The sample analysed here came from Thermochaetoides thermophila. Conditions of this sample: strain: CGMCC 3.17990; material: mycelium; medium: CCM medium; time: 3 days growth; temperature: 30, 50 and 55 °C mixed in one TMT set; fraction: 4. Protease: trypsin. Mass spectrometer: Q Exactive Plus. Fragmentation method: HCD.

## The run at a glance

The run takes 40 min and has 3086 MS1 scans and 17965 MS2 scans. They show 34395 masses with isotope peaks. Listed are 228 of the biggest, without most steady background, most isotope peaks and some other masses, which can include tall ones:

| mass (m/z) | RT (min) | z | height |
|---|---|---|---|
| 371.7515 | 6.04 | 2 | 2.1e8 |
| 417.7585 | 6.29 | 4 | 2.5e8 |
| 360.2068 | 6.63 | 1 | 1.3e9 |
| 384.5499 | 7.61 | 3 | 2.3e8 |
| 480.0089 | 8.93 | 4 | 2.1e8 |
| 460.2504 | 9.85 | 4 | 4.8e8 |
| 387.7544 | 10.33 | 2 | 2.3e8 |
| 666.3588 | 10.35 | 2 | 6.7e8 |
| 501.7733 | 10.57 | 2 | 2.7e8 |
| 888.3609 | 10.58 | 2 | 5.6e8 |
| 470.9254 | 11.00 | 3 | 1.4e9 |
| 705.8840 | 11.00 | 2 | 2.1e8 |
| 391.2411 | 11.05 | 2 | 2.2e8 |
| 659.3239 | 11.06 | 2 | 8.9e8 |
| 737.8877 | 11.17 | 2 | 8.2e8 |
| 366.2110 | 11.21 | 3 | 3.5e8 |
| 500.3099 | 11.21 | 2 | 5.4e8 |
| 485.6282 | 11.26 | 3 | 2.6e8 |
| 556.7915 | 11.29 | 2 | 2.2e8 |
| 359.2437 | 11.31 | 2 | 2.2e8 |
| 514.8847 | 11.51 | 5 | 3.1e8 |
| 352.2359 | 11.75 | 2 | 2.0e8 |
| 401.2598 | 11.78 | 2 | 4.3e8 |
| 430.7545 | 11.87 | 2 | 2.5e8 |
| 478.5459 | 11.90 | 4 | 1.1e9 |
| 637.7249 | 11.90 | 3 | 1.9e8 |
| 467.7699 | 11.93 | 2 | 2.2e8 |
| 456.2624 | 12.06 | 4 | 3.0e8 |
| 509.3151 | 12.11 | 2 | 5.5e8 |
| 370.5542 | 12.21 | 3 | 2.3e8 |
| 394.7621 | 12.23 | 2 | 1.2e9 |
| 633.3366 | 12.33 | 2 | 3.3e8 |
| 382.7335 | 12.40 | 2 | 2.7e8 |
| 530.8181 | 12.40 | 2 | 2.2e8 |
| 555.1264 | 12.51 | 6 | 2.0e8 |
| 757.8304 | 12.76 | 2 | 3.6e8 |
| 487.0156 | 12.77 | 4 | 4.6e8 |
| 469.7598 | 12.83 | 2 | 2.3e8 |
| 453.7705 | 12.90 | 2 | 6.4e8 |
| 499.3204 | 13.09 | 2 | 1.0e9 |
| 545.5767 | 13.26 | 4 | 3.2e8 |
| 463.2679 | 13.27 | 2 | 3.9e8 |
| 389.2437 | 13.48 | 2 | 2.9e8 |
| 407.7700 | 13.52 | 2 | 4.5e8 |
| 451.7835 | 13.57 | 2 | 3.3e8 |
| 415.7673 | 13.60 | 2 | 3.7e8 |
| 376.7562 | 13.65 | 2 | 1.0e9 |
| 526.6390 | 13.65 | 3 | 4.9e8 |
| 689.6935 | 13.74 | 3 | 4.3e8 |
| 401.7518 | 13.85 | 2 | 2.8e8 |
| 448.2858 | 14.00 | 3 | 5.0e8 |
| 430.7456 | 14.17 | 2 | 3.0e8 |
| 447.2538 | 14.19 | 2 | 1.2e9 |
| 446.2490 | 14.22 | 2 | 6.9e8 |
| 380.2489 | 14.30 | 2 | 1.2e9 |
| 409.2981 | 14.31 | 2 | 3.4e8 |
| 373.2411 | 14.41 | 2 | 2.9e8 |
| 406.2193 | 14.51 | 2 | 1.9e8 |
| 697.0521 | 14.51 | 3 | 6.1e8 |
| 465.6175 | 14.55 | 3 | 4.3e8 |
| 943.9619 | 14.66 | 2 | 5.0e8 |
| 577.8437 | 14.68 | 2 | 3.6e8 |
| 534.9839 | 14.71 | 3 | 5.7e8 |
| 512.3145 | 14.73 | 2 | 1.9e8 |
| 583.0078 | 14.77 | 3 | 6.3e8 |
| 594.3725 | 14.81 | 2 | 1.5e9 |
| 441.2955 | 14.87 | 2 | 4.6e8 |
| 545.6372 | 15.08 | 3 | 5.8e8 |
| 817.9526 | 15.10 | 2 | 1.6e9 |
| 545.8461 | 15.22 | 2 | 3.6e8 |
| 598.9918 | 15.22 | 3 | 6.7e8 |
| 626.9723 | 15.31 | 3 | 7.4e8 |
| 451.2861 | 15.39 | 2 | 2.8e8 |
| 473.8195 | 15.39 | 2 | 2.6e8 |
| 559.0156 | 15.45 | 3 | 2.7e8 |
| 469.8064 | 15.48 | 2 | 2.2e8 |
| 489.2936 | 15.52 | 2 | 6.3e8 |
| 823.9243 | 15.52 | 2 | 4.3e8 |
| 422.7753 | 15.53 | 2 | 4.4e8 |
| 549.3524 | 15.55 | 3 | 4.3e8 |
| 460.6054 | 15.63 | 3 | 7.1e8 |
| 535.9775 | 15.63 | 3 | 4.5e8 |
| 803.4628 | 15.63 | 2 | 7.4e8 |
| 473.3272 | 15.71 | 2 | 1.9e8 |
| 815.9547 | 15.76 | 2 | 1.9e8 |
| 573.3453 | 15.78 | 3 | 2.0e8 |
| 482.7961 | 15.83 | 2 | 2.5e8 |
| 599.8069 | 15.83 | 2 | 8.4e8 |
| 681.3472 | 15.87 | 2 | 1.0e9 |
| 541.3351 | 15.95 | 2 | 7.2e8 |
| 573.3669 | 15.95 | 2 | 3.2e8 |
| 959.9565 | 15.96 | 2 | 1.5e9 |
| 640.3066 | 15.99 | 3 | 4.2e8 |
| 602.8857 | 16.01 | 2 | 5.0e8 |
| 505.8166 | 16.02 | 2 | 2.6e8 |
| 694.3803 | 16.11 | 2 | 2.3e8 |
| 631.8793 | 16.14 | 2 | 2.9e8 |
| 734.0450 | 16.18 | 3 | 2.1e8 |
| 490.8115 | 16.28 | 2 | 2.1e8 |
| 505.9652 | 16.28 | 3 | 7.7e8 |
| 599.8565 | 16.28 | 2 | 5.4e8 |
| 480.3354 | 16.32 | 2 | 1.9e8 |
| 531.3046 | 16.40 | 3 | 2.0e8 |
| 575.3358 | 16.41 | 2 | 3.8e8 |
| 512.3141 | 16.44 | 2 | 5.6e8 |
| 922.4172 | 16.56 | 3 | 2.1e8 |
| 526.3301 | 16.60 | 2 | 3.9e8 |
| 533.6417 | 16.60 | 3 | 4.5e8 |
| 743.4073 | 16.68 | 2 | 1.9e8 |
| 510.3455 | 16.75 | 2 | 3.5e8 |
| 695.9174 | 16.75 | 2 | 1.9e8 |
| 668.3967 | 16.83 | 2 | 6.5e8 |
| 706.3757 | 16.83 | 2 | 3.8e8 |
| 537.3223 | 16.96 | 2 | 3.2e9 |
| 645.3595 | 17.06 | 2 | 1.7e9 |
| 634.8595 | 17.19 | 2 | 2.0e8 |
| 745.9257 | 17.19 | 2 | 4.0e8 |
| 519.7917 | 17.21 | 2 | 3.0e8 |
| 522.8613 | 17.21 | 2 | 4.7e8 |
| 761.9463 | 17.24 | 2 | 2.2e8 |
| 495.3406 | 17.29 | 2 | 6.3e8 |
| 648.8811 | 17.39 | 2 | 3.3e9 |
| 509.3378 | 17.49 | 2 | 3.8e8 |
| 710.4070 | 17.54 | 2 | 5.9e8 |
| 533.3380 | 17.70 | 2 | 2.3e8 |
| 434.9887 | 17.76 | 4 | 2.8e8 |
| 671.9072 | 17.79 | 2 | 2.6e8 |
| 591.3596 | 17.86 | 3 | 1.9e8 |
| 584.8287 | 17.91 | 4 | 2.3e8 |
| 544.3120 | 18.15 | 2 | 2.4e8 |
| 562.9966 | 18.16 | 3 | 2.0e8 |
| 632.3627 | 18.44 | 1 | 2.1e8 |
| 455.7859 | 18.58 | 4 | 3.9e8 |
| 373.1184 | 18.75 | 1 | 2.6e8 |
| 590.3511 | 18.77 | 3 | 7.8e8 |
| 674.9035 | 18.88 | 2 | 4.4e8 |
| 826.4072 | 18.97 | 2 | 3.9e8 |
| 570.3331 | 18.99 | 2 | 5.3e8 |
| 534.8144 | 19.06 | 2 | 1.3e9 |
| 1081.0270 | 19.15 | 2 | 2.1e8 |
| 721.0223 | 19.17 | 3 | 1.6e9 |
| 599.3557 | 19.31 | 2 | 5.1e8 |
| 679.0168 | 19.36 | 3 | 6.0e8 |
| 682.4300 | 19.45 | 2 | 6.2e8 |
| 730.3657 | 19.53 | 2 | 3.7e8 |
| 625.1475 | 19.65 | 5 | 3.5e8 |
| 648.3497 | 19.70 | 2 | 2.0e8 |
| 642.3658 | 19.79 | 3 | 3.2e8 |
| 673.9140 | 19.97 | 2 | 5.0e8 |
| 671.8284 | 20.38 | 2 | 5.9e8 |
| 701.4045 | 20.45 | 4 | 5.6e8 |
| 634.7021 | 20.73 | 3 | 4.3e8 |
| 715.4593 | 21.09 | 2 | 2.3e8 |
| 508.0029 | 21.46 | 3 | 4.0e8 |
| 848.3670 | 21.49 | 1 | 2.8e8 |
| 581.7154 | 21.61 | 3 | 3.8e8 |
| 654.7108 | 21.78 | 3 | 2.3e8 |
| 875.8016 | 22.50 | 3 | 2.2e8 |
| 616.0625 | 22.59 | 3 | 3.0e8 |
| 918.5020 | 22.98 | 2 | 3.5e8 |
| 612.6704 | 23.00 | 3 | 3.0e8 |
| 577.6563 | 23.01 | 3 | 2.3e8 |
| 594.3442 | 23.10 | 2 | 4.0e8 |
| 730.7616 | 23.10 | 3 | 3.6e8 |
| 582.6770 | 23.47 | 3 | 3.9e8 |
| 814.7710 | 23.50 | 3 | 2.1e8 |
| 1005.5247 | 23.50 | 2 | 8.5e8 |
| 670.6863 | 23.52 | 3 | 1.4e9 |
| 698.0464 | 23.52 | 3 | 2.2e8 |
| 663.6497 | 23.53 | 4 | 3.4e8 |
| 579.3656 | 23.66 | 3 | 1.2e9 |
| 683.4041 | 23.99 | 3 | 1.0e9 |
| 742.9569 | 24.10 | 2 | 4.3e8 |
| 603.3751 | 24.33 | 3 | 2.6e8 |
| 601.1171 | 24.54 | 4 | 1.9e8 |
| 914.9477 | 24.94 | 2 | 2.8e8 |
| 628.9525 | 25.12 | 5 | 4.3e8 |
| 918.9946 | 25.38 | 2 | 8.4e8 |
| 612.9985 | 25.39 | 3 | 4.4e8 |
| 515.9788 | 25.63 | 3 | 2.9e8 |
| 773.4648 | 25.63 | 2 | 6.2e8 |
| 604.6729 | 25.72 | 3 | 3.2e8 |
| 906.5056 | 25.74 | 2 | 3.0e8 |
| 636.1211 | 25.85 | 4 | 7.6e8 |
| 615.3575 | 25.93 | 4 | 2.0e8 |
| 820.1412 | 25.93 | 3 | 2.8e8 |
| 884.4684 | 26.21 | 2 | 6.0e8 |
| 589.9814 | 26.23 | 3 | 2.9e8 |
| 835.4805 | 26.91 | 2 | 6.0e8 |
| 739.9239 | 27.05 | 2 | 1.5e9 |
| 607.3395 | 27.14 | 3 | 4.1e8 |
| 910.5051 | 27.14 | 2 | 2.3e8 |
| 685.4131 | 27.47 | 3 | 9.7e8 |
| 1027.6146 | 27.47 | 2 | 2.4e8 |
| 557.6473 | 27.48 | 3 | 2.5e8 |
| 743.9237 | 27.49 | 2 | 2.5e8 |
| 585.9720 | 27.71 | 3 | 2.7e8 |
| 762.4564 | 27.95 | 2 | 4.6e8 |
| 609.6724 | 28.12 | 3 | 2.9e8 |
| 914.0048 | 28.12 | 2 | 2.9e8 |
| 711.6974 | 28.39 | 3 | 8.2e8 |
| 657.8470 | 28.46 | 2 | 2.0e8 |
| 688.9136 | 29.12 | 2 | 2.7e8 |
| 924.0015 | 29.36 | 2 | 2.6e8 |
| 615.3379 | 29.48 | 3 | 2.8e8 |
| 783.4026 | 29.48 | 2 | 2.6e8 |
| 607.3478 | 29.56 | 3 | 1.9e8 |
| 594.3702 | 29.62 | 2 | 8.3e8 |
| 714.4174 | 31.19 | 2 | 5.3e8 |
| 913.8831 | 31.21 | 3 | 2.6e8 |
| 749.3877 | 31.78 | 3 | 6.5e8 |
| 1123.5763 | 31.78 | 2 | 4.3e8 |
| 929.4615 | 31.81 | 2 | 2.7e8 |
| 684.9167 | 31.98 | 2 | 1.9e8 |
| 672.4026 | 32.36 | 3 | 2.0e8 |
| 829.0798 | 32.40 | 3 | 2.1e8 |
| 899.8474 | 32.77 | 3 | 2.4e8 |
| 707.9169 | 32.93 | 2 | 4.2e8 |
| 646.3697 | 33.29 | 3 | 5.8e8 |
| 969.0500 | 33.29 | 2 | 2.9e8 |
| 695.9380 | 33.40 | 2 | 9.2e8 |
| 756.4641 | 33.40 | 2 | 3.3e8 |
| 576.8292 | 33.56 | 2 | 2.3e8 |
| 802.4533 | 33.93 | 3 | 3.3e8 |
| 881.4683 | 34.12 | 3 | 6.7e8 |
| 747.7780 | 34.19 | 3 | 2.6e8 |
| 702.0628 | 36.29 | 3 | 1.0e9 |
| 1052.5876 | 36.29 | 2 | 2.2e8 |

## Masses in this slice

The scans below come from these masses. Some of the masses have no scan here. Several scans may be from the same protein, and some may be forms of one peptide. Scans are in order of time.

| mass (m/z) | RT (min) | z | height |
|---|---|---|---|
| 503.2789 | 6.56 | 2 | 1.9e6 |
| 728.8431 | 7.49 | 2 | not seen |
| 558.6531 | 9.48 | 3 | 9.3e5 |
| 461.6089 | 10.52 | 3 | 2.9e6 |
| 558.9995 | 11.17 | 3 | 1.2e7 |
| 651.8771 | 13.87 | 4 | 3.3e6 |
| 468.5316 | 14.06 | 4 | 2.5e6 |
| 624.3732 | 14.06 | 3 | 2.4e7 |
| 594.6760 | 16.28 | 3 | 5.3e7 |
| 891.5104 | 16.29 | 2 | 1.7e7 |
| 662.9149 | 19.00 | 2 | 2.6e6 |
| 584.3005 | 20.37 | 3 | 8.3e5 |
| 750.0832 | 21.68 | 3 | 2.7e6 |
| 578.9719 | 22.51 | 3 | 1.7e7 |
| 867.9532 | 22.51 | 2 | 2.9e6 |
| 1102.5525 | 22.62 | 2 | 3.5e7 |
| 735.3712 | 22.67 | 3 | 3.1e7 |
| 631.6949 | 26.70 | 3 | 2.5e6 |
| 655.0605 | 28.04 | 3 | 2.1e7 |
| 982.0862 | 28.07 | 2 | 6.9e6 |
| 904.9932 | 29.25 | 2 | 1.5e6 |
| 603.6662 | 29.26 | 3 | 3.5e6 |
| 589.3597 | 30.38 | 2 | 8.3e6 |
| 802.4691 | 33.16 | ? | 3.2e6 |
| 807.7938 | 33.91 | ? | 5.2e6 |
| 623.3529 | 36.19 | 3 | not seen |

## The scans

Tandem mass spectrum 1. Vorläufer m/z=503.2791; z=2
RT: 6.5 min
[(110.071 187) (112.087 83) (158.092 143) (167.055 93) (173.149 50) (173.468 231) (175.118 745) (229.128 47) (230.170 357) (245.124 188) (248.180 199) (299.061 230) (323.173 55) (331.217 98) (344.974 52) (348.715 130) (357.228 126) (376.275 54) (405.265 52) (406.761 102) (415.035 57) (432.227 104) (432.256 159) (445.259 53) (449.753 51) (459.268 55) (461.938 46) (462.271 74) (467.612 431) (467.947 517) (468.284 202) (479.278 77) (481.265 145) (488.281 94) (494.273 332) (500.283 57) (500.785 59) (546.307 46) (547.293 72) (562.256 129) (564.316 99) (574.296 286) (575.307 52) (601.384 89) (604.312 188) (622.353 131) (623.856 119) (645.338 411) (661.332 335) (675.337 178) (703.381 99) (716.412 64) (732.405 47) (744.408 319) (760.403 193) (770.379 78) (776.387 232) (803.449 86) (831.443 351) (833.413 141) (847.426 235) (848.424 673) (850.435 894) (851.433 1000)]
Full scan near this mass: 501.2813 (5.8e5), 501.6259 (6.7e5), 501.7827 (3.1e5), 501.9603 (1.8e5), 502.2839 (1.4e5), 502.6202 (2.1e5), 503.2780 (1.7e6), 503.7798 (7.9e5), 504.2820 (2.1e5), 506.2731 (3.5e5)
Fragment assignments:
| m/z | ion |
|---|---|
| 112.087 | Imm-R-NH3 |
| 158.092 | y1-NH3 |
| 175.118 | y1 |
| 230.170 | cleaved tag |
| 245.124 | y2-NH3 |
| 331.217 | b1 |
| 432.256 | y4 |
| 445.259 | b2 |
| 494.273 | precursor-H2O 2+ |
| 546.307 | a3 |
| 574.296 | b3 |
| 645.338 | b4 |
| 675.337 | y6 |
| 716.412 | a5 |
| 744.408 | b5 |
| 803.449 | a6 |
| 831.443 | b6 |
Top hit: [+229.1629]-TNEAVSR
Estimated confidence: strong, 95%
Competing matches: none close

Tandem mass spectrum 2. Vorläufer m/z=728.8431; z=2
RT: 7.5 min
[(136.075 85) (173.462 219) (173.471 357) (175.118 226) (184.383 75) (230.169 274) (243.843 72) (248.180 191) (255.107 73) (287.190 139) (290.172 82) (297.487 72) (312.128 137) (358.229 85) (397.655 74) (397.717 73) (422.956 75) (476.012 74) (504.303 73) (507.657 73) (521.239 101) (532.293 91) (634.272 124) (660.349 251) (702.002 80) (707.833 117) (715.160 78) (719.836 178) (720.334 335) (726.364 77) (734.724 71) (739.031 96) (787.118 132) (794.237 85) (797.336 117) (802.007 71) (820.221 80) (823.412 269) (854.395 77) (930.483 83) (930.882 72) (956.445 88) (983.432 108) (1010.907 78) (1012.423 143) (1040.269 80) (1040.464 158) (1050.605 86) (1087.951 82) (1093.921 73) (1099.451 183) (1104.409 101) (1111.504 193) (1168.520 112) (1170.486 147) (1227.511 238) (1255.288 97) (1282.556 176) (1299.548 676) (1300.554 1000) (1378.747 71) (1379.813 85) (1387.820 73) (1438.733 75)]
Fragment assignments:
| m/z | ion |
|---|---|
| 136.075 | Imm-Y |
| 175.118 | y1 |
| 230.169 | cleaved tag |
| 287.190 | b1 |
| 358.229 | b2 |
| 532.293 | b4 |
| 634.272 | y6 |
| 660.349 | b5 |
| 719.836 | precursor-H2O 2+ |
| 720.334 | precursor-NH3 2+ |
| 797.336 | y7 |
| 823.412 | b6 |
| 983.432 | b7 |
| 1012.423 | y9 |
| 1040.464 | b8 |
| 1099.451 | y10 |
| 1111.504 | b9 |
| 1168.520 | b10 |
| 1170.486 | y11 |
| 1282.556 | b11 |
Top hit: [+229.1629]-GASSQYC[+57.0215]GAGNR
Estimated confidence: very strong, 99%
Competing matches: none close

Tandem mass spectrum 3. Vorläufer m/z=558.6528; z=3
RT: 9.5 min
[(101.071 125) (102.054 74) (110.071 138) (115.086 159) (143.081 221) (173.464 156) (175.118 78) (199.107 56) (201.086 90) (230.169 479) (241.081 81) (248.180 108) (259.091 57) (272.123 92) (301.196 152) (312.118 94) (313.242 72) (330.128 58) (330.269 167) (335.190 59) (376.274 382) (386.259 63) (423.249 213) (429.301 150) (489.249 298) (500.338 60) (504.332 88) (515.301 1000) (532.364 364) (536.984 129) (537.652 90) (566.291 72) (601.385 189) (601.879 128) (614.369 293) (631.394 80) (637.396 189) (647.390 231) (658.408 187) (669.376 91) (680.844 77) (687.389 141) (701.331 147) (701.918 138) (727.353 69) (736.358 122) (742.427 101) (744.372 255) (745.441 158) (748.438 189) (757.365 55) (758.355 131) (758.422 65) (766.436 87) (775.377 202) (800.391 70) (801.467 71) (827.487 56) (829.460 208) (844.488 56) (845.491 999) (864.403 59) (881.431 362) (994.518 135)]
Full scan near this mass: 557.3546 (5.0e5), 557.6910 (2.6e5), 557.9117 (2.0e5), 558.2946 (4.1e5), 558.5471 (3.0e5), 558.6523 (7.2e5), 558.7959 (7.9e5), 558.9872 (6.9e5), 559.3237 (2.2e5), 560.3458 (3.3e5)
Fragment assignments:
| m/z | ion |
|---|---|
| 102.054 | Imm-E |
| 115.086 | a2 |
| 143.081 | b2 |
| 230.169 | cleaved tag |
| 272.123 | b3 |
| 312.118 | int. AEE-H2O |
| 330.128 | int. AEE |
| 376.274 | y1 |
| 423.249 | y6 2+ |
| 532.364 | y3 |
| 601.879 | y7 2+ |
| 637.396 | y8 2+ |
| 647.390 | y4 |
| 687.389 | int. EEAK[+229.1629] |
| 701.918 | y9 2+ |
| 748.438 | y5 |
| 766.436 | y10 2+ |
| 801.467 | a6 |
| 827.487 | y6-H2O |
| 829.460 | b6 |
| 845.491 | y6 |
Top hit: AAEEAK[+229.1629]PTDGVK[+229.1629]
Estimated confidence: very strong, 99%
Competing matches: none close

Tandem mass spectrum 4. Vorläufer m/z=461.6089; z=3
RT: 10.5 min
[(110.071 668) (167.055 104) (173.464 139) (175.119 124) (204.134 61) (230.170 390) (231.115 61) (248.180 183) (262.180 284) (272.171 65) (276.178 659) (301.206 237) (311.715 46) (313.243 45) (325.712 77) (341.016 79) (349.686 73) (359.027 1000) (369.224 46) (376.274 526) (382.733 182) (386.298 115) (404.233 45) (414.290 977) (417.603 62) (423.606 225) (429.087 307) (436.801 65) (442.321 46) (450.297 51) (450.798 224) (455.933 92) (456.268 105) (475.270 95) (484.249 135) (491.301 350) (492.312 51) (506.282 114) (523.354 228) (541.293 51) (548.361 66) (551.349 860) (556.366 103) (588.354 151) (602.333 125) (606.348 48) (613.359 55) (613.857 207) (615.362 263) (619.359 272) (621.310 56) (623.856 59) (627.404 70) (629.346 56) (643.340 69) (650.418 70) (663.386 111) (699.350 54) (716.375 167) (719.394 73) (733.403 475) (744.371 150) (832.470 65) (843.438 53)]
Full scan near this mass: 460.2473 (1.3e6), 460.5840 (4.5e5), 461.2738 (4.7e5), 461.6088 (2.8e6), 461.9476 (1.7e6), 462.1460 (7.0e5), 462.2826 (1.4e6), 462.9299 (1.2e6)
Fragment assignments:
| m/z | ion |
|---|---|
| 110.071 | Imm-H |
| 230.170 | cleaved tag |
| 276.178 | b3 2+ |
| 301.206 | b1 |
| 325.712 | b4 2+ |
| 376.274 | y1 |
| 382.733 | b5 2+ |
| 386.298 | a2 |
| 414.290 | b2 |
| 455.933 | precursor-NH3 3+ |
| 456.268 | precursor-NH3 3+ isotope |
| 491.301 | y2 |
| 523.354 | a3 |
| 551.349 | b3 |
| 602.333 | y3-NH3 |
| 619.359 | y3 |
| 650.418 | b4 |
| 716.375 | y4-NH3 |
| 733.403 | y4 |
| 832.470 | y5 |
Top hit: [+229.1629]-ALHVNQDK[+229.1629]
Estimated confidence: very strong, 99%
Competing matches: none close

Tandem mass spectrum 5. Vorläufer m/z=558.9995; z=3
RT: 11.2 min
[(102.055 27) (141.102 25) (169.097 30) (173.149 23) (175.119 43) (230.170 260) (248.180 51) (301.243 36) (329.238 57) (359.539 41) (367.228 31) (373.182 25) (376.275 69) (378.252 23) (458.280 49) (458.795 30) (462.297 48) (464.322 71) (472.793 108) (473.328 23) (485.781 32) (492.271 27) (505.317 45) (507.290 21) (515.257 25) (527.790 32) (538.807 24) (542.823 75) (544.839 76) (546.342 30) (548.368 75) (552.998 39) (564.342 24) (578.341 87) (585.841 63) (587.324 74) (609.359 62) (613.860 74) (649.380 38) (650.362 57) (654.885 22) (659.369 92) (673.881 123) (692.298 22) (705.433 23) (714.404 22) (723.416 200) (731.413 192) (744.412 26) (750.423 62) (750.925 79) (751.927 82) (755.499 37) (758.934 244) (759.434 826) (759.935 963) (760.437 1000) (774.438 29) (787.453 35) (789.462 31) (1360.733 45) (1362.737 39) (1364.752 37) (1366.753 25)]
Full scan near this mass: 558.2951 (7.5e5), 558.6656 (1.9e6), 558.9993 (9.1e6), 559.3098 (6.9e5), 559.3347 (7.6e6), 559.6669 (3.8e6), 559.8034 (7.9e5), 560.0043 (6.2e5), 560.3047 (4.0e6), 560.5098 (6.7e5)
Fragment assignments:
| m/z | ion |
|---|---|
| 102.055 | Imm-E |
| 230.170 | cleaved tag |
| 301.243 | a1 |
| 329.238 | b1 |
| 376.275 | y1 |
| 458.280 | b2 |
| 472.793 | b4 2+ |
| 505.317 | y2 |
| 544.839 | y5 2+ |
| 552.998 | precursor-H2O 3+ |
| 585.841 | b6 2+ |
| 587.324 | b3 |
| 609.359 | y6 2+ |
| 650.362 | b7 2+ |
| 673.881 | y7 2+ |
| 731.413 | y4 |
Top hit: [+229.1629]-VEEK[+229.1629]PEEK[+229.1629]
Estimated confidence: very strong, 99%
Competing matches: none close

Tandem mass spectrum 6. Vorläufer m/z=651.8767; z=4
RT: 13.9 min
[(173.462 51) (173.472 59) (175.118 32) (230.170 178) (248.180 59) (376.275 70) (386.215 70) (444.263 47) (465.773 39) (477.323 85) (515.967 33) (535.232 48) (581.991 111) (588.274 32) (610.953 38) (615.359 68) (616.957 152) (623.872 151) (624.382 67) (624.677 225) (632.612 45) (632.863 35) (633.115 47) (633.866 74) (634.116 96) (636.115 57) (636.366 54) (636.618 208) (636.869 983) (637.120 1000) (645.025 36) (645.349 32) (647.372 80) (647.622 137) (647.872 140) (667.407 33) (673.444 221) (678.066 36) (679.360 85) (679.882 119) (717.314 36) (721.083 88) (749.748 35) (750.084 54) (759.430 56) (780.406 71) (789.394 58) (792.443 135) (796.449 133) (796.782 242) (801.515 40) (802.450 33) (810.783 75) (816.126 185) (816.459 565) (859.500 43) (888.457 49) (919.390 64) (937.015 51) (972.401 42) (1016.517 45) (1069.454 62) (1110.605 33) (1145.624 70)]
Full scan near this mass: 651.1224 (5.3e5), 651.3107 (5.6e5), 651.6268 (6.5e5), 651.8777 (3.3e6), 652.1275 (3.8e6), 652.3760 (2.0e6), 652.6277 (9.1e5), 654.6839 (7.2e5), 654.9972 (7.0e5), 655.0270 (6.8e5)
Fragment assignments:
| m/z | ion |
|---|---|
| 230.170 | cleaved tag |
| 376.275 | y1 |
| 444.263 | b2 |
| 615.359 | b7 2+ |
| 623.872 | y7 2+ |
| 647.372 | precursor-H2O 4+ |
| 647.622 | precursor-NH3 4+ |
| 647.872 | precursor-NH3 4+ isotope |
| 678.066 | y12 3+ |
| 679.882 | b8 2+ |
| 721.083 | y13 3+ |
| 759.430 | y14 3+ |
| 802.450 | y10 2+ |
Top hit: [+229.1629]-VDEAK[+229.1629]VEEPK[+229.1629]AEESK[+229.1629]
Estimated confidence: strong, 90%
Competing matches: none close

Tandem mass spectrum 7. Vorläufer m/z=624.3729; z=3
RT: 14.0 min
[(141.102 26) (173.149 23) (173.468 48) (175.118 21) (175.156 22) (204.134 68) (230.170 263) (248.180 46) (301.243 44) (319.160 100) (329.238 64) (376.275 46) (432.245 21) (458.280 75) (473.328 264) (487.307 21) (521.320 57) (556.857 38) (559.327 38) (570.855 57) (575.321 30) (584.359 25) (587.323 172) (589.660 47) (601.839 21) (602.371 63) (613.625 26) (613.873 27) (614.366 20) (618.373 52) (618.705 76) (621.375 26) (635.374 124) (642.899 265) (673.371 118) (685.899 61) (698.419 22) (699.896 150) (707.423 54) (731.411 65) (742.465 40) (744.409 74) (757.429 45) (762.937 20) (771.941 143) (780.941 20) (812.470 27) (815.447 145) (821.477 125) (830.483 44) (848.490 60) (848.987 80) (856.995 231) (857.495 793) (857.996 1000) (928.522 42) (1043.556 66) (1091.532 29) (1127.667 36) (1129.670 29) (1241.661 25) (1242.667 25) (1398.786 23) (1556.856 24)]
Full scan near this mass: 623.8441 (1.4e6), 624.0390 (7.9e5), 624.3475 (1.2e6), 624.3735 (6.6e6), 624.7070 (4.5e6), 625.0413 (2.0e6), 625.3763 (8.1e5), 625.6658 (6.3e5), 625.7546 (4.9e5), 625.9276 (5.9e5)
Fragment assignments:
| m/z | ion |
|---|---|
| 230.170 | cleaved tag |
| 301.243 | a1 |
| 329.238 | b1 |
| 376.275 | y1 |
| 458.280 | b2 |
| 473.328 | y2 |
| 521.320 | b5 2+ |
| 559.327 | a3 |
| 570.855 | b6 2+ |
| 584.359 | y3-H2O |
| 587.323 | b3 |
| 602.371 | y3 |
| 618.373 | precursor-H2O 3+ |
| 618.705 | precursor-H2O 3+ isotope |
| 635.374 | b7 2+ |
| 642.899 | y7 2+ |
| 698.419 | y8-H2O 2+ |
| 699.896 | b8 2+ |
| 707.423 | y8 2+ |
| 731.411 | y4 |
| 762.937 | y9-H2O 2+ |
| 771.941 | y9 2+ |
| 812.470 | y5-H2O |
| 830.483 | y5 |
| 1398.786 | b8 |
Top hit: [+229.1629]-VEEPK[+229.1629]VEEPK[+229.1629]
Estimated confidence: very strong, 99%
Competing matches: none close

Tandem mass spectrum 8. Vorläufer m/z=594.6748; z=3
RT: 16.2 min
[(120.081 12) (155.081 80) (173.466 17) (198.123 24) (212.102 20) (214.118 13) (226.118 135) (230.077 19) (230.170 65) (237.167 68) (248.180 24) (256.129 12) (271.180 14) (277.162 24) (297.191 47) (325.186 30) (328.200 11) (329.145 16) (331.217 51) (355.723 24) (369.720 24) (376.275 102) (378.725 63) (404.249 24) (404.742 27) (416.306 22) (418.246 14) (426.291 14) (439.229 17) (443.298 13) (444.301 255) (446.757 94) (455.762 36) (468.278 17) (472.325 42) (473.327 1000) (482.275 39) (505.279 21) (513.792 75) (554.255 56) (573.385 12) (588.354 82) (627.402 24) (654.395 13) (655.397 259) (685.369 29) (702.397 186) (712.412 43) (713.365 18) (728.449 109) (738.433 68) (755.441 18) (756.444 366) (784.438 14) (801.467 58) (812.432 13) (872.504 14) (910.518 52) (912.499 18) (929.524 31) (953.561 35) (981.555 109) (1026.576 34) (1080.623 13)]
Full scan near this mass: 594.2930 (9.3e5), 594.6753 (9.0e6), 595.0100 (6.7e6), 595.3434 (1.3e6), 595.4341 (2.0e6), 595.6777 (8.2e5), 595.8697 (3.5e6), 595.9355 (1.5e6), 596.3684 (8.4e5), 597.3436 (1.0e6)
Fragment assignments:
| m/z | ion |
|---|---|
| 155.081 | int. PG |
| 212.102 | int. PN |
| 214.118 | int. VN |
| 226.118 | int. PGA |
| 230.077 | int. ND |
| 230.170 | cleaved tag |
| 237.167 | y2 2+ |
| 256.129 | int. TPG |
| 325.186 | int. LPN |
| 329.145 | int. VND |
| 331.217 | b1 |
| 376.275 | y1 |
| 416.306 | a2 |
| 426.291 | b2-H2O |
| 439.229 | int. PGAVN |
| 444.301 | b2 |
| 473.327 | y2 |
| 505.279 | y8-NH3 2+ |
| 513.792 | y8 2+ |
| 554.255 | int. PGAVND |
| 588.354 | y3 |
| 627.402 | a4 |
| 655.397 | b4 |
| 685.369 | y4-NH3 |
| 702.397 | y4 |
| 728.449 | a5 |
| 738.433 | b5-H2O |
| 756.444 | b5 |
| 784.438 | y5-NH3 |
| 801.467 | y5 |
| 872.504 | y6 |
| 910.518 | b7 |
| 912.499 | y7-NH3 |
| 929.524 | y7 |
| 953.561 | a8 |
| 981.555 | b8 |
| 1026.576 | y8 |
| 1080.623 | b9 |
Top hit: [+229.1629]-TLPNTPGAVNDPK[+229.1629]
Estimated confidence: very strong, 99%
Competing matches: none close

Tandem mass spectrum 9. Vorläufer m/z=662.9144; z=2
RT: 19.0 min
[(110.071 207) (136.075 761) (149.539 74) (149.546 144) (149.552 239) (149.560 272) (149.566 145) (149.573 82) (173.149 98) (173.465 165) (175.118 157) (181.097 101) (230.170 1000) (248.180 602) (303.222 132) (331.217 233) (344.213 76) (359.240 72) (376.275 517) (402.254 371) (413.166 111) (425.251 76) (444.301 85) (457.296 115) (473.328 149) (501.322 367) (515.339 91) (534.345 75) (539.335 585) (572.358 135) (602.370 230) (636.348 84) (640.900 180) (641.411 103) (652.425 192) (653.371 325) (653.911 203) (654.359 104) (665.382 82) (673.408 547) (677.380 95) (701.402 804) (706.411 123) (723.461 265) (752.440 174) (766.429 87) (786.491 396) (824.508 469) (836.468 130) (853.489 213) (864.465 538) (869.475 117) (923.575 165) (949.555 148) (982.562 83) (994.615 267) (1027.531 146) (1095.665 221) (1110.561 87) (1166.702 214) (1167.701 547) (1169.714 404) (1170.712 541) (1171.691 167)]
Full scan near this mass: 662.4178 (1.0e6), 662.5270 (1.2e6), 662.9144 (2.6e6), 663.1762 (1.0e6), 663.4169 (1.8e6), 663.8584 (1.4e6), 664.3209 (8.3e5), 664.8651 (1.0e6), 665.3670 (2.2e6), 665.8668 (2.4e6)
Fragment assignments:
| m/z | ion |
|---|---|
| 136.075 | Imm-Y |
| 230.170 | cleaved tag |
| 303.222 | a1 |
| 331.217 | b1 |
| 376.275 | y1 |
| 402.254 | b2 |
| 473.328 | a3 |
| 501.322 | b3 |
| 539.335 | y2 |
| 602.370 | b4 |
| 652.425 | y3 |
| 653.911 | precursor-H2O 2+ |
| 673.408 | b5 |
| 723.461 | y4 |
| 786.491 | b6 |
| 824.508 | y5 |
| 923.575 | y6 |
| 949.555 | b7 |
| 994.615 | y7 |
Top hit: [+229.1629]-TAVTAIYK[+229.1629]
Estimated confidence: very strong, 99%
Competing matches: none close

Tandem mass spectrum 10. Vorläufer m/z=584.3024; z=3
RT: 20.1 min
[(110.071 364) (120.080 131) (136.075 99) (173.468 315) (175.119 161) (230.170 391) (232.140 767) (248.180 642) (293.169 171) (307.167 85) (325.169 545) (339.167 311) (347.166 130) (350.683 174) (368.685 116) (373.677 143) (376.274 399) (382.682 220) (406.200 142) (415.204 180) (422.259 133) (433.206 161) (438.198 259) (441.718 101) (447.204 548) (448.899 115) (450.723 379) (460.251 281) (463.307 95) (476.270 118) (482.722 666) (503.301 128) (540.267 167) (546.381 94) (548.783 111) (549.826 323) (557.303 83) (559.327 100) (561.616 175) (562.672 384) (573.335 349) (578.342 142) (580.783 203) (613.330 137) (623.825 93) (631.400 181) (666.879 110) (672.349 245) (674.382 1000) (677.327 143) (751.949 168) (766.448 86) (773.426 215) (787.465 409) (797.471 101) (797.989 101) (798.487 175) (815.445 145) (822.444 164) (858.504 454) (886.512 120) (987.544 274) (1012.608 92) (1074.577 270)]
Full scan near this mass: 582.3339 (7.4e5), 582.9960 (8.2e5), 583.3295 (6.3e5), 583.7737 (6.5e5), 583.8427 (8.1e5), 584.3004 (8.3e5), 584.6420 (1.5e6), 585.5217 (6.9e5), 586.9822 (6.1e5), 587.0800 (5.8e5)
Fragment assignments:
| m/z | ion |
|---|---|
| 110.071 | Imm-H |
| 136.075 | Imm-Y |
| 175.119 | y1 |
| 230.170 | cleaved tag |
| 232.140 | y2 |
| 339.167 | b3 2+ |
| 347.166 | y3 |
| 373.677 | b4-H2O 2+ |
| 382.682 | b4 2+ |
| 438.198 | b5-H2O 2+ |
| 447.204 | b5 2+ |
| 460.251 | y4 |
| 476.270 | b2-CH4SO |
| 482.722 | b6 2+ |
| 540.267 | b2 |
| 573.335 | y5 |
| 580.783 | b8-H2O 2+ |
| 613.330 | b3-CH4SO |
| 674.382 | y6 |
| 677.327 | b3 |
| 787.465 | y7 |
| 858.504 | y8 |
| 987.544 | y9 |
| 1074.577 | y10 |
Top hit: [+229.1629]-M[+15.9949]YHSEAITLLDGR
Estimated confidence: very strong, 99%
Competing matches: none close

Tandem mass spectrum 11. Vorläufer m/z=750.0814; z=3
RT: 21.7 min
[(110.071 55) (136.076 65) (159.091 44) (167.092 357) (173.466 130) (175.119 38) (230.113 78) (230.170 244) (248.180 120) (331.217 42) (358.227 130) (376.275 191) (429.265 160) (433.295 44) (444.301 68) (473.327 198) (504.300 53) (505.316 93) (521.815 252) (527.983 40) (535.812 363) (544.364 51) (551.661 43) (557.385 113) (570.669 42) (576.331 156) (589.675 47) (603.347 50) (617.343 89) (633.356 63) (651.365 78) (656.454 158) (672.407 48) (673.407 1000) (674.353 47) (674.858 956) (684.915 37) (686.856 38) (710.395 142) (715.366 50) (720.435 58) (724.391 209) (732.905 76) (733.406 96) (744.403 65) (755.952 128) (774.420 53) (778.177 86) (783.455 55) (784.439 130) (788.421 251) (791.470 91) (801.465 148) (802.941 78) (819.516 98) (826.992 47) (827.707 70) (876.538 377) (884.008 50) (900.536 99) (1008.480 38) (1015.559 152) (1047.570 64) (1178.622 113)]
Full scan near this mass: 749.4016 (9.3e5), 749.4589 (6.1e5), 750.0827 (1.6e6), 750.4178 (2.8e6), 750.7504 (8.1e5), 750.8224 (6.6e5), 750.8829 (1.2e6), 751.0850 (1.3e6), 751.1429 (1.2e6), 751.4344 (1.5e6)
Fragment assignments:
| m/z | ion |
|---|---|
| 110.071 | Imm-H |
| 136.076 | Imm-Y |
| 230.170 | cleaved tag |
| 331.217 | b1 |
| 376.275 | y1 |
| 444.301 | b2 |
| 505.316 | y2 |
| 535.812 | b7 2+ |
| 557.385 | b3 |
| 617.343 | b8 2+ |
| 656.454 | b4 |
| 673.407 | y4 |
| 674.858 | b9 2+ |
| 686.856 | y9 2+ |
| 715.366 | y10 2+ |
| 724.391 | b10 2+ |
| 744.403 | precursor-NH3 3+ |
| 783.455 | y5-H2O |
| 784.439 | y5-NH3 |
| 788.421 | b11 2+ |
| 801.465 | y5 |
| 819.516 | b5 |
| 876.538 | b6 |
| 900.536 | y6 |
| 1015.559 | y7 |
| 1178.622 | y8 |
Top hit: [+229.1629]-TILVYGH[+57.0215]YDVQPAEK[+229.1629]
Estimated confidence: strong, 90%
Competing matches: none close

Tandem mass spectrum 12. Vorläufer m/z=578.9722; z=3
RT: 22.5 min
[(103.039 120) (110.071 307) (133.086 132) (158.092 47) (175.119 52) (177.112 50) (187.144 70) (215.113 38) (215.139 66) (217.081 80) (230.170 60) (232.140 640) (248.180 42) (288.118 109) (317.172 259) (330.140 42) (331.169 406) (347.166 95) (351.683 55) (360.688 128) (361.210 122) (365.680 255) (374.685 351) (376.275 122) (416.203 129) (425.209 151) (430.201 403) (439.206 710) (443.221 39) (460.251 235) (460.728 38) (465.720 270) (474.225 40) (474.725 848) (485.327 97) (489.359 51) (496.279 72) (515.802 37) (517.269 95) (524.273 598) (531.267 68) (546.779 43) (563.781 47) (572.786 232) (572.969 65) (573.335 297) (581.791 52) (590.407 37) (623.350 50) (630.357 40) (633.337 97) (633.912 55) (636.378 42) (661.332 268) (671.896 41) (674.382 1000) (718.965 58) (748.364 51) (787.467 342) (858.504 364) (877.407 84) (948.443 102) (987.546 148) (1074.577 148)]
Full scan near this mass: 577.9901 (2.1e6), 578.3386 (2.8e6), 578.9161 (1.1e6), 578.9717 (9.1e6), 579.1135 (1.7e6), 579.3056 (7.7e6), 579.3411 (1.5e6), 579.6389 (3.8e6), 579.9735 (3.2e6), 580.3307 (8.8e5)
Against scan 10, this peptide measures about 15.99 Da lighter. The peaks in common include scan 10's y3, y4, y5, y6, y7, y8, y9 and y10. Moved by the same mass, divided by the ion's charge: that scan's b2 to 524.273, b3 to 661.332, b3 2+ to 331.169, b4 2+ to 374.685, b5 2+ to 439.206.
Fragment assignments:
| m/z | ion |
|---|---|
| 110.071 | Imm-H |
| 158.092 | y1-NH3 |
| 175.119 | y1 |
| 187.144 | int. IT-CO |
| 215.113 | y2-NH3 |
| 215.139 | int. IT |
| 217.081 | int. SE |
| 230.170 | cleaved tag |
| 232.140 | y2 |
| 288.118 | int. SEA |
| 330.140 | y3-NH3 |
| 331.169 | b3 2+ |
| 347.166 | y3 |
| 361.210 | b1 |
| 365.680 | b4-H2O 2+ |
| 374.685 | b4 2+ |
| 430.201 | b5-H2O 2+ |
| 439.206 | b5 2+ |
| 443.221 | y4-NH3 |
| 460.251 | y4 |
| 465.720 | b6-H2O 2+ |
| 474.725 | b6 2+ |
| 496.279 | a2 |
| 524.273 | b2 |
| 531.267 | b7 2+ |
| 572.786 | b8-H2O 2+ |
| 572.969 | precursor-H2O 3+ |
| 573.335 | y5 |
| 581.791 | b8 2+ |
| 633.337 | a3 |
| 661.332 | b3 |
| 674.382 | y6 |
| 748.364 | b4 |
| 787.467 | y7 |
| 858.504 | y8 |
| 877.407 | b5 |
| 948.443 | b6 |
| 987.546 | y9 |
| 1074.577 | y10 |
Top hit: [+229.1629]-MYHSEAITLLDGR
Estimated confidence: very strong, 99%
Competing matches: none close

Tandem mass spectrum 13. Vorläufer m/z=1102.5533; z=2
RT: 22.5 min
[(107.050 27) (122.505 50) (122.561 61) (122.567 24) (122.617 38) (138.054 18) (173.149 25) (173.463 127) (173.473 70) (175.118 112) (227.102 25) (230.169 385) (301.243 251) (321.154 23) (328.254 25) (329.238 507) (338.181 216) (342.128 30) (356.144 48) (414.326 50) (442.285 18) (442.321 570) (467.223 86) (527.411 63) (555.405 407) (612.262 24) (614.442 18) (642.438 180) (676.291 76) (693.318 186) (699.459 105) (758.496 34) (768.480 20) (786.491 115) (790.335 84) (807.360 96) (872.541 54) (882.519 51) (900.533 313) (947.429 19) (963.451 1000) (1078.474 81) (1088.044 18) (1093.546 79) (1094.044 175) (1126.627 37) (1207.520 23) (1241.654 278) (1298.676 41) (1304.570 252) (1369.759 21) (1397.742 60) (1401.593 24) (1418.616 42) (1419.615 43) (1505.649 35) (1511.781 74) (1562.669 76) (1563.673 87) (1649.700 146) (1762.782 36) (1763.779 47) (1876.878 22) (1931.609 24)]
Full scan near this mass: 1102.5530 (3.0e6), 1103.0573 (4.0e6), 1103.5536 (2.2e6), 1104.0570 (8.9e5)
Fragment assignments:
| m/z | ion |
|---|---|
| 175.118 | y1 |
| 227.102 | int. PE |
| 230.169 | cleaved tag |
| 301.243 | a1 |
| 321.154 | y2-NH3 |
| 329.238 | b1 |
| 338.181 | y2 |
| 342.128 | int. PED |
| 356.144 | int. PEE |
| 414.326 | a2 |
| 442.321 | b2 |
| 467.223 | y3 |
| 527.411 | a3 |
| 555.405 | b3 |
| 612.262 | int. PEDGVN |
| 614.442 | a4 |
| 642.438 | b4 |
| 676.291 | y5-NH3 |
| 693.318 | y5 |
| 699.459 | b5 |
| 758.496 | a6 |
| 768.480 | b6-H2O |
| 786.491 | b6 |
| 790.335 | y6-NH3 |
| 807.360 | y6 |
| 872.541 | a7 |
| 882.519 | b7-H2O |
| 900.533 | b7 |
| 963.451 | y8 |
| 1078.474 | y9 |
| 1093.546 | precursor-H2O 2+ |
| 1094.044 | precursor-NH3 2+ |
| 1126.627 | b9 |
| 1207.520 | y10 |
| 1241.654 | b10 |
| 1298.676 | b11 |
| 1304.570 | y11 |
| 1397.742 | b12 |
| 1401.593 | y12-NH3 |
| 1418.616 | y12 |
| 1419.615 | y12 isotope |
| 1505.649 | y13 |
| 1511.781 | b13 |
| 1562.669 | y14 |
| 1563.673 | y14 isotope |
| 1649.700 | y15 |
| 1762.782 | y16 |
| 1763.779 | y16 isotope |
Top hit: [+229.1629]-VLISGSNPEDGVNPEEYR
Estimated confidence: very strong, 99%
Competing matches: none close

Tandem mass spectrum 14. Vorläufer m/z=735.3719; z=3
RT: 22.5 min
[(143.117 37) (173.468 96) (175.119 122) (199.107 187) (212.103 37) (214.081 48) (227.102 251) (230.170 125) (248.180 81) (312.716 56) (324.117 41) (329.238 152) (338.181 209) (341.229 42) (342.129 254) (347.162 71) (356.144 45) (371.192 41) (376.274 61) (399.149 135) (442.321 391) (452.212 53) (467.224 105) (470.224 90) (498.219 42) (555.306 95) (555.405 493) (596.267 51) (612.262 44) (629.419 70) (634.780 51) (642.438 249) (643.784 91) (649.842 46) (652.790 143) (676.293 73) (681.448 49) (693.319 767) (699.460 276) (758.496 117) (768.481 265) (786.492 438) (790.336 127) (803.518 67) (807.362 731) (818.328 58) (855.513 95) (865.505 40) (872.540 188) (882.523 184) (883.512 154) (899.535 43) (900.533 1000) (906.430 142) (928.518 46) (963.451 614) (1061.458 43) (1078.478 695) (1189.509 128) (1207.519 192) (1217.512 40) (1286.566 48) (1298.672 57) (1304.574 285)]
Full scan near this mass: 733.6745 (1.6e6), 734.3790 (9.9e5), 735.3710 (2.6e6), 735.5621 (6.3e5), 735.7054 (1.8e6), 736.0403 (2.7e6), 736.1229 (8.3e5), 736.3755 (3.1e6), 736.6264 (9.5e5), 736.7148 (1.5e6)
The same neutral mass as scan 13, in a different charge state and at about the same time. Shared peaks include that scan's y2, y3, y5, y6, y8, y9, y10 and y11.
Fragment assignments:
| m/z | ion |
|---|---|
| 175.119 | y1 |
| 199.107 | int. PE-CO |
| 212.103 | int. NP |
| 227.102 | int. PE |
| 230.170 | cleaved tag |
| 324.117 | int. PED-H2O |
| 329.238 | b1 |
| 338.181 | y2 |
| 342.129 | int. PED |
| 347.162 | y5 2+ |
| 356.144 | int. PEE |
| 399.149 | int. PEDG |
| 442.321 | b2 |
| 467.224 | y3 |
| 498.219 | int. PEDGV |
| 555.405 | b3 |
| 596.267 | y4 |
| 612.262 | int. PEDGVN |
| 642.438 | b4 |
| 643.784 | y11-H2O 2+ |
| 652.790 | y11 2+ |
| 676.293 | y5-NH3 |
| 681.448 | b5-H2O |
| 693.319 | y5 |
| 699.460 | b5 |
| 758.496 | a6 |
| 768.481 | b6-H2O |
| 786.492 | b6 |
| 790.336 | y6-NH3 |
| 807.362 | y6 |
| 872.540 | a7 |
| 882.523 | b7-H2O |
| 883.512 | b7-NH3 |
| 900.533 | b7 |
| 906.430 | y7 |
| 963.451 | y8 |
| 1061.458 | y9-NH3 |
| 1078.478 | y9 |
| 1189.509 | y10-H2O |
| 1207.519 | y10 |
| 1286.566 | y11-H2O |
| 1298.672 | b11 |
| 1304.574 | y11 |
Top hit: [+229.1629]-VLISGSNPEDGVNPEEYR
Estimated confidence: very strong, 99%
Competing matches: none close

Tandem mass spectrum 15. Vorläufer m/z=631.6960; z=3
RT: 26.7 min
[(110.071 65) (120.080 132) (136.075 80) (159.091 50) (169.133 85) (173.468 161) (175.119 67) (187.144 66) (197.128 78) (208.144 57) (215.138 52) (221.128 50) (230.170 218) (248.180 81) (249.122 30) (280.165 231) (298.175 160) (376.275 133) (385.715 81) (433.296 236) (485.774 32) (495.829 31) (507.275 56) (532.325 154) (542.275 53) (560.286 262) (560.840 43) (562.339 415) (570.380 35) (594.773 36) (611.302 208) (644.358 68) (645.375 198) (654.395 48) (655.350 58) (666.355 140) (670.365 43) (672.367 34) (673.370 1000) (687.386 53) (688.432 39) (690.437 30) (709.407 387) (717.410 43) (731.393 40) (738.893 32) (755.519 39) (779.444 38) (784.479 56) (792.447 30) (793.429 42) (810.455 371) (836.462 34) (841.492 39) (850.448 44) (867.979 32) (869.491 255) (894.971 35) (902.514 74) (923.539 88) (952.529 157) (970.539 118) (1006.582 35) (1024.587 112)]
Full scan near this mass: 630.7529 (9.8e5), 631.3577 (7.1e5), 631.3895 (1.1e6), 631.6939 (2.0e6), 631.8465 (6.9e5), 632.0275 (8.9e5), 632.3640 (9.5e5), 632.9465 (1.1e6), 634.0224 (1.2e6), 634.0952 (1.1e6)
Fragment assignments:
| m/z | ion |
|---|---|
| 120.080 | Imm-F |
| 169.133 | int. PV-CO |
| 187.144 | int. TL-CO |
| 197.128 | int. PV |
| 215.138 | int. TL |
| 221.128 | int. TF-CO |
| 230.170 | cleaved tag |
| 249.122 | int. TF |
| 280.165 | int. SIP-H2O |
| 298.175 | int. SIP |
| 376.275 | y1 |
| 542.275 | b4-H2O |
| 560.286 | b4 |
| 562.339 | y2 |
| 645.375 | a5 |
| 673.370 | b5 |
| 709.407 | y3 |
| 792.447 | y4-H2O |
| 793.429 | y4-NH3 |
| 810.455 | y4 |
| 841.492 | a7 |
| 869.491 | b7 |
| 923.539 | y5 |
| 952.529 | b8-H2O |
| 970.539 | b8 |
| 1006.582 | y6-H2O |
| 1024.587 | y6 |
Top hit: [+229.1629]-EGGSIPVTLTFE[+57.0215]K[+229.1629]
Estimated confidence: moderate, 75%
Competing matches: none close

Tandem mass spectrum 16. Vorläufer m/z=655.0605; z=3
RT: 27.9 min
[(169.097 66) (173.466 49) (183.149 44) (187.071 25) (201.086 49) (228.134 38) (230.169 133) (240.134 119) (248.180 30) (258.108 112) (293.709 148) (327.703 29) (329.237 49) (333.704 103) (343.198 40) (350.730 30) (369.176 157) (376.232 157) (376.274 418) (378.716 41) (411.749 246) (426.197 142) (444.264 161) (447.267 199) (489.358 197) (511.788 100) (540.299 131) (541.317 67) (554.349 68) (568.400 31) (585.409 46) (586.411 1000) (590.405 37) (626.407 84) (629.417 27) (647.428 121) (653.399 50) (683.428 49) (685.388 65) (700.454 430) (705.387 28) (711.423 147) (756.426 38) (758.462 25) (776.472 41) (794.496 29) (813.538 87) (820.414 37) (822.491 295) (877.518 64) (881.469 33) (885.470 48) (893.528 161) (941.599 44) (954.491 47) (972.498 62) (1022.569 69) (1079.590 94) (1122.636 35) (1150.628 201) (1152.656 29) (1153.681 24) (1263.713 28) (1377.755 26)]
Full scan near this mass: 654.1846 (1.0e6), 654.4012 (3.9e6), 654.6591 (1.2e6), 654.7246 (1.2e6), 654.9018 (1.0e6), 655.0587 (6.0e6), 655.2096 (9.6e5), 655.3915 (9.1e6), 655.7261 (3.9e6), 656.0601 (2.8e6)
Fragment assignments:
| m/z | ion |
|---|---|
| 169.097 | int. PA |
| 187.071 | int. EG |
| 201.086 | int. AE |
| 228.134 | int. LN |
| 230.169 | cleaved tag |
| 240.134 | int. PAA |
| 258.108 | int. AEG |
| 293.709 | y3 2+ |
| 329.237 | b1 |
| 350.730 | y4 2+ |
| 369.176 | int. PAAE |
| 376.274 | y1 |
| 426.197 | int. PAAEG |
| 444.264 | b2 |
| 489.358 | y2 |
| 541.317 | b3 |
| 568.400 | y3-H2O |
| 586.411 | y3 |
| 683.428 | y4-NH3 |
| 700.454 | y4 |
| 794.496 | a6 |
| 813.538 | y5 |
| 822.491 | b6 |
| 893.528 | b7 |
| 941.599 | y7 |
| 1022.569 | b8 |
| 1079.590 | b9 |
| 1122.636 | a10 |
| 1150.628 | b10 |
| 1263.713 | b11 |
| 1377.755 | b12 |
Top hit: [+229.1629]-VDPLPAAEGALNPIK[+229.1629]
Estimated confidence: very strong, 99%
Competing matches: none close
Likely interfering peptide: [+229.1629]-VPQMAESITEGTLK[+229.1629], charge 3, m/z 654.70; its peaks: b3 554.349, y3 590.405, y4 647.428, b4 685.388, b5 756.426, y5 776.472, y6 877.518, b6 885.470, b7 972.498

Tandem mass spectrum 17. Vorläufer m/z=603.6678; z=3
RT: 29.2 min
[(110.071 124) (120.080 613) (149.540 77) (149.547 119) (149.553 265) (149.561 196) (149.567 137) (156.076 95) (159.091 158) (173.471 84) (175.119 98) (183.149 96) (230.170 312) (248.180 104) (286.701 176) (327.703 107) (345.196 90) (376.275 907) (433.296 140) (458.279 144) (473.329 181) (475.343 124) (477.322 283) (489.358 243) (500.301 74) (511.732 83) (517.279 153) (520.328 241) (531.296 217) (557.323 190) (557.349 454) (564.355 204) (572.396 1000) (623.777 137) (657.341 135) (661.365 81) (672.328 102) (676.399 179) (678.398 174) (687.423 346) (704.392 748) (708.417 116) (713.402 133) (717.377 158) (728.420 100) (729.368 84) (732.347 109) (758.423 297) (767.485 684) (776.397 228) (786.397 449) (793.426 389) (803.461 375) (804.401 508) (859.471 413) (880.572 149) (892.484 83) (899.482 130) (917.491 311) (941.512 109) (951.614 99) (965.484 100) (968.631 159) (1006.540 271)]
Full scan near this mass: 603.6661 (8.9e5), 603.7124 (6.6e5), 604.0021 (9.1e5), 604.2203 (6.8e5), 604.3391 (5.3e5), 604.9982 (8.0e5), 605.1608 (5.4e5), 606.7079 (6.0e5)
Fragment assignments:
| m/z | ion |
|---|---|
| 159.091 | Imm-W |
| 230.170 | cleaved tag |
| 345.196 | b1 |
| 376.275 | y1 |
| 477.322 | y2 |
| 531.296 | b3 |
| 564.355 | y3 |
| 661.365 | y4-NH3 |
| 678.398 | y4 |
| 717.377 | b4 |
| 776.397 | y5-NH3 |
| 786.397 | b5-H2O |
| 793.426 | y5 |
| 804.401 | b5 |
| 892.484 | y6 |
| 899.482 | b6-H2O |
| 917.491 | b6 |
Top hit: [+229.1629]-DSVWSLVDNSTK[+229.1629]
Estimated confidence: strong, 90%
Competing matches: none close

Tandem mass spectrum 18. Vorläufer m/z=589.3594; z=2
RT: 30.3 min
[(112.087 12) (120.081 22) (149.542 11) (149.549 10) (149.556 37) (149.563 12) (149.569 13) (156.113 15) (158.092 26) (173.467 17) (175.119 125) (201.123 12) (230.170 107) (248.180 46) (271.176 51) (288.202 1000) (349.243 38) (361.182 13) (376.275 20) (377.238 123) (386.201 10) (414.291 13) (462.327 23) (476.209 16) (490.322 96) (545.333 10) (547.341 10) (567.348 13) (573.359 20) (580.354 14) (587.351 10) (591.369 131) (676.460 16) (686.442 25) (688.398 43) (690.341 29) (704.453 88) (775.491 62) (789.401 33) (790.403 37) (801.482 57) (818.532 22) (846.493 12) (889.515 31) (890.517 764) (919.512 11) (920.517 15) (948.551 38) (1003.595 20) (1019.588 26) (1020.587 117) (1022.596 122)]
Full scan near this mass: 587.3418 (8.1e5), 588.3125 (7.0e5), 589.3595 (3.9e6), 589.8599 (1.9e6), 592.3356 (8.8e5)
Fragment assignments:
| m/z | ion |
|---|---|
| 112.087 | Imm-R-NH3 |
| 120.081 | Imm-F |
| 158.092 | y1-NH3 |
| 175.119 | y1 |
| 230.170 | cleaved tag |
| 271.176 | y2-NH3 |
| 288.202 | y2 |
| 349.243 | a1 |
| 377.238 | b1 |
| 386.201 | y3-NH3 |
| 462.327 | a2 |
| 490.322 | b2 |
| 573.359 | b3-H2O |
| 580.354 | precursor-H2O 2+ |
| 587.351 | y5 |
| 591.369 | b3 |
| 676.460 | a4 |
| 686.442 | b4-H2O |
| 688.398 | y6 |
| 704.453 | b4 |
| 775.491 | b5 |
| 801.482 | y7 |
| 890.517 | b6 |
| 1003.595 | b7 |
Top hit: [+229.1629]-FITIADLR
Estimated confidence: very strong, 99%
Competing matches: none close

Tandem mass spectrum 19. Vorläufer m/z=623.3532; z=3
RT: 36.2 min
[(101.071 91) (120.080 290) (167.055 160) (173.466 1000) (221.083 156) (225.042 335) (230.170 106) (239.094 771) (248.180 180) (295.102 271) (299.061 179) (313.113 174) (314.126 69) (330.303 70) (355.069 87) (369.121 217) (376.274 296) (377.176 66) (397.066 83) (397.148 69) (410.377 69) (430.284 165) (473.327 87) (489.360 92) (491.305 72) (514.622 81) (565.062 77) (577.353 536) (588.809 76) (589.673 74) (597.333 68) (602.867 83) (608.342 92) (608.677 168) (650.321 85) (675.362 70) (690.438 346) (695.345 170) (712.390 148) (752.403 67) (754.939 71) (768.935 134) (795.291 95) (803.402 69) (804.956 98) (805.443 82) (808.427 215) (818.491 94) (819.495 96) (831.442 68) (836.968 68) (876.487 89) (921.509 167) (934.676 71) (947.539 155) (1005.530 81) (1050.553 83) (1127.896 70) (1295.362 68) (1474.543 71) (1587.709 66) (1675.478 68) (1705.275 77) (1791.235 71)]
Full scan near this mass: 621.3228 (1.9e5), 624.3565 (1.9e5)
Fragment assignments: nothing assigned
Top hit: no reliable match

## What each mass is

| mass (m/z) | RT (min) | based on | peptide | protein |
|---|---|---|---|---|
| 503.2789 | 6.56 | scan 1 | [+229.1629]-TNEAVSR | Glutamate carboxypeptidase-like protein (G0S9Y6) |
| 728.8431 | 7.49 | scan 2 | [+229.1629]-GASSQYC[+57.0215]GAGNR | Glyoxal oxidase-like protein (G0SBL0) |
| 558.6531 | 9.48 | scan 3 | AAEEAK[+229.1629]PTDGVK[+229.1629] | AMP-activated protein kinase glycogen-binding domain-containing protein (G0S9L1) |
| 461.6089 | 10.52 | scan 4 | [+229.1629]-ALHVNQDK[+229.1629] | Putative pre-mRNA splicing factor (G0SFL3) |
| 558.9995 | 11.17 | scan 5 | [+229.1629]-VEEK[+229.1629]PEEK[+229.1629] | AMP-activated protein kinase glycogen-binding domain-containing protein (G0S9L1) |
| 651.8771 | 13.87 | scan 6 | [+229.1629]-VDEAK[+229.1629]VEEPK[+229.1629]AEESK[+229.1629] | AMP-activated protein kinase glycogen-binding domain-containing protein (G0S9L1) |
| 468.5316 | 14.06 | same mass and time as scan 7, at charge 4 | [+229.1629]-VEEPK[+229.1629]VEEPK[+229.1629] | AMP-activated protein kinase glycogen-binding domain-containing protein (G0S9L1) |
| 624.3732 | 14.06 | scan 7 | [+229.1629]-VEEPK[+229.1629]VEEPK[+229.1629] | AMP-activated protein kinase glycogen-binding domain-containing protein (G0S9L1) |
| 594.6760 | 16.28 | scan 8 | [+229.1629]-TLPNTPGAVNDPK[+229.1629] | Glyoxal oxidase-like protein (G0SBL0) |
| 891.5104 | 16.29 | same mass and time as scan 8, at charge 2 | [+229.1629]-TLPNTPGAVNDPK[+229.1629] | Glyoxal oxidase-like protein (G0SBL0) |
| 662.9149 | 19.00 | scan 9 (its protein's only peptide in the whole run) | [+229.1629]-TAVTAIYK[+229.1629] | PNPLA domain-containing protein (G0SD49) (rests on one peptide) |
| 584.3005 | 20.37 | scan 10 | [+229.1629]-M[+15.9949]YHSEAITLLDGR | Glyoxal oxidase-like protein (G0SBL0) |
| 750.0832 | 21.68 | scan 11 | [+229.1629]-TILVYGH[+57.0215]YDVQPAEK[+229.1629] | Glutamate carboxypeptidase-like protein (G0S9Y6) |
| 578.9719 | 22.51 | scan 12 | [+229.1629]-MYHSEAITLLDGR | Glyoxal oxidase-like protein (G0SBL0) |
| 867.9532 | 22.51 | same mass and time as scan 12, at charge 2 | [+229.1629]-MYHSEAITLLDGR | Glyoxal oxidase-like protein (G0SBL0) |
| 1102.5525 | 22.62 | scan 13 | [+229.1629]-VLISGSNPEDGVNPEEYR | Glyoxal oxidase-like protein (G0SBL0) |
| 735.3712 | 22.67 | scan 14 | [+229.1629]-VLISGSNPEDGVNPEEYR | Glyoxal oxidase-like protein (G0SBL0) |
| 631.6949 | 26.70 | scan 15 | [+229.1629]-EGGSIPVTLTFE[+57.0215]K[+229.1629] (uncertain) | Glutamate carboxypeptidase-like protein (G0S9Y6), if the peptide is right |
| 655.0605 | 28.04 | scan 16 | [+229.1629]-VDPLPAAEGALNPIK[+229.1629] | AMP-activated protein kinase glycogen-binding domain-containing protein (G0S9L1) |
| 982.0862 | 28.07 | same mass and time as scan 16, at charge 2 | [+229.1629]-VDPLPAAEGALNPIK[+229.1629] | AMP-activated protein kinase glycogen-binding domain-containing protein (G0S9L1) |
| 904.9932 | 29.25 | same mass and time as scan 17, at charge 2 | [+229.1629]-DSVWSLVDNSTK[+229.1629] | Putative pre-mRNA splicing factor (G0SFL3) |
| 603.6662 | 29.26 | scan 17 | [+229.1629]-DSVWSLVDNSTK[+229.1629] | Putative pre-mRNA splicing factor (G0SFL3) |
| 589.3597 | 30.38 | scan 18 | [+229.1629]-FITIADLR | Putative pre-mRNA splicing factor (G0SFL3) |
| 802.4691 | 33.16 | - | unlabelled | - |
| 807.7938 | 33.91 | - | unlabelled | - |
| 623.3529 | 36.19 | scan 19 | unlabelled | - |

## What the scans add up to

- Scans 1 and 11: 2 peptides of Glutamate carboxypeptidase-like protein (CTHT_0040340, G0S9Y6, Chaetomium thermophilum). These scans cover residues 176-190 and 437-443 of its 560 residues. Scan 15 may belong here too.
- Scans 2, 8, 10, 12, 13 and 14: 4 peptides of Glyoxal oxidase-like protein (CTHT_0053960, G0SBL0, Chaetomium thermophilum). These scans cover residues 338-349, 813-825 and 949-979 of its 1111 residues.
- Scans 3, 5, 6, 7 and 16: 5 peptides of AMP-activated protein kinase glycogen-binding domain-containing protein (CTHT_0046280, G0S9L1, Chaetomium thermophilum). These scans cover residues 182-189, 265-279, 471-482, 537-551 and 837-846 of its 972 residues.
- Scans 4, 17 and 18: 3 peptides of Putative pre-mRNA splicing factor (CTHT_0071250, G0SFL3, Chaetomium thermophilum). These scans cover residues 1184-1195, 1915-1922 and 2087-2094 of its 2309 residues.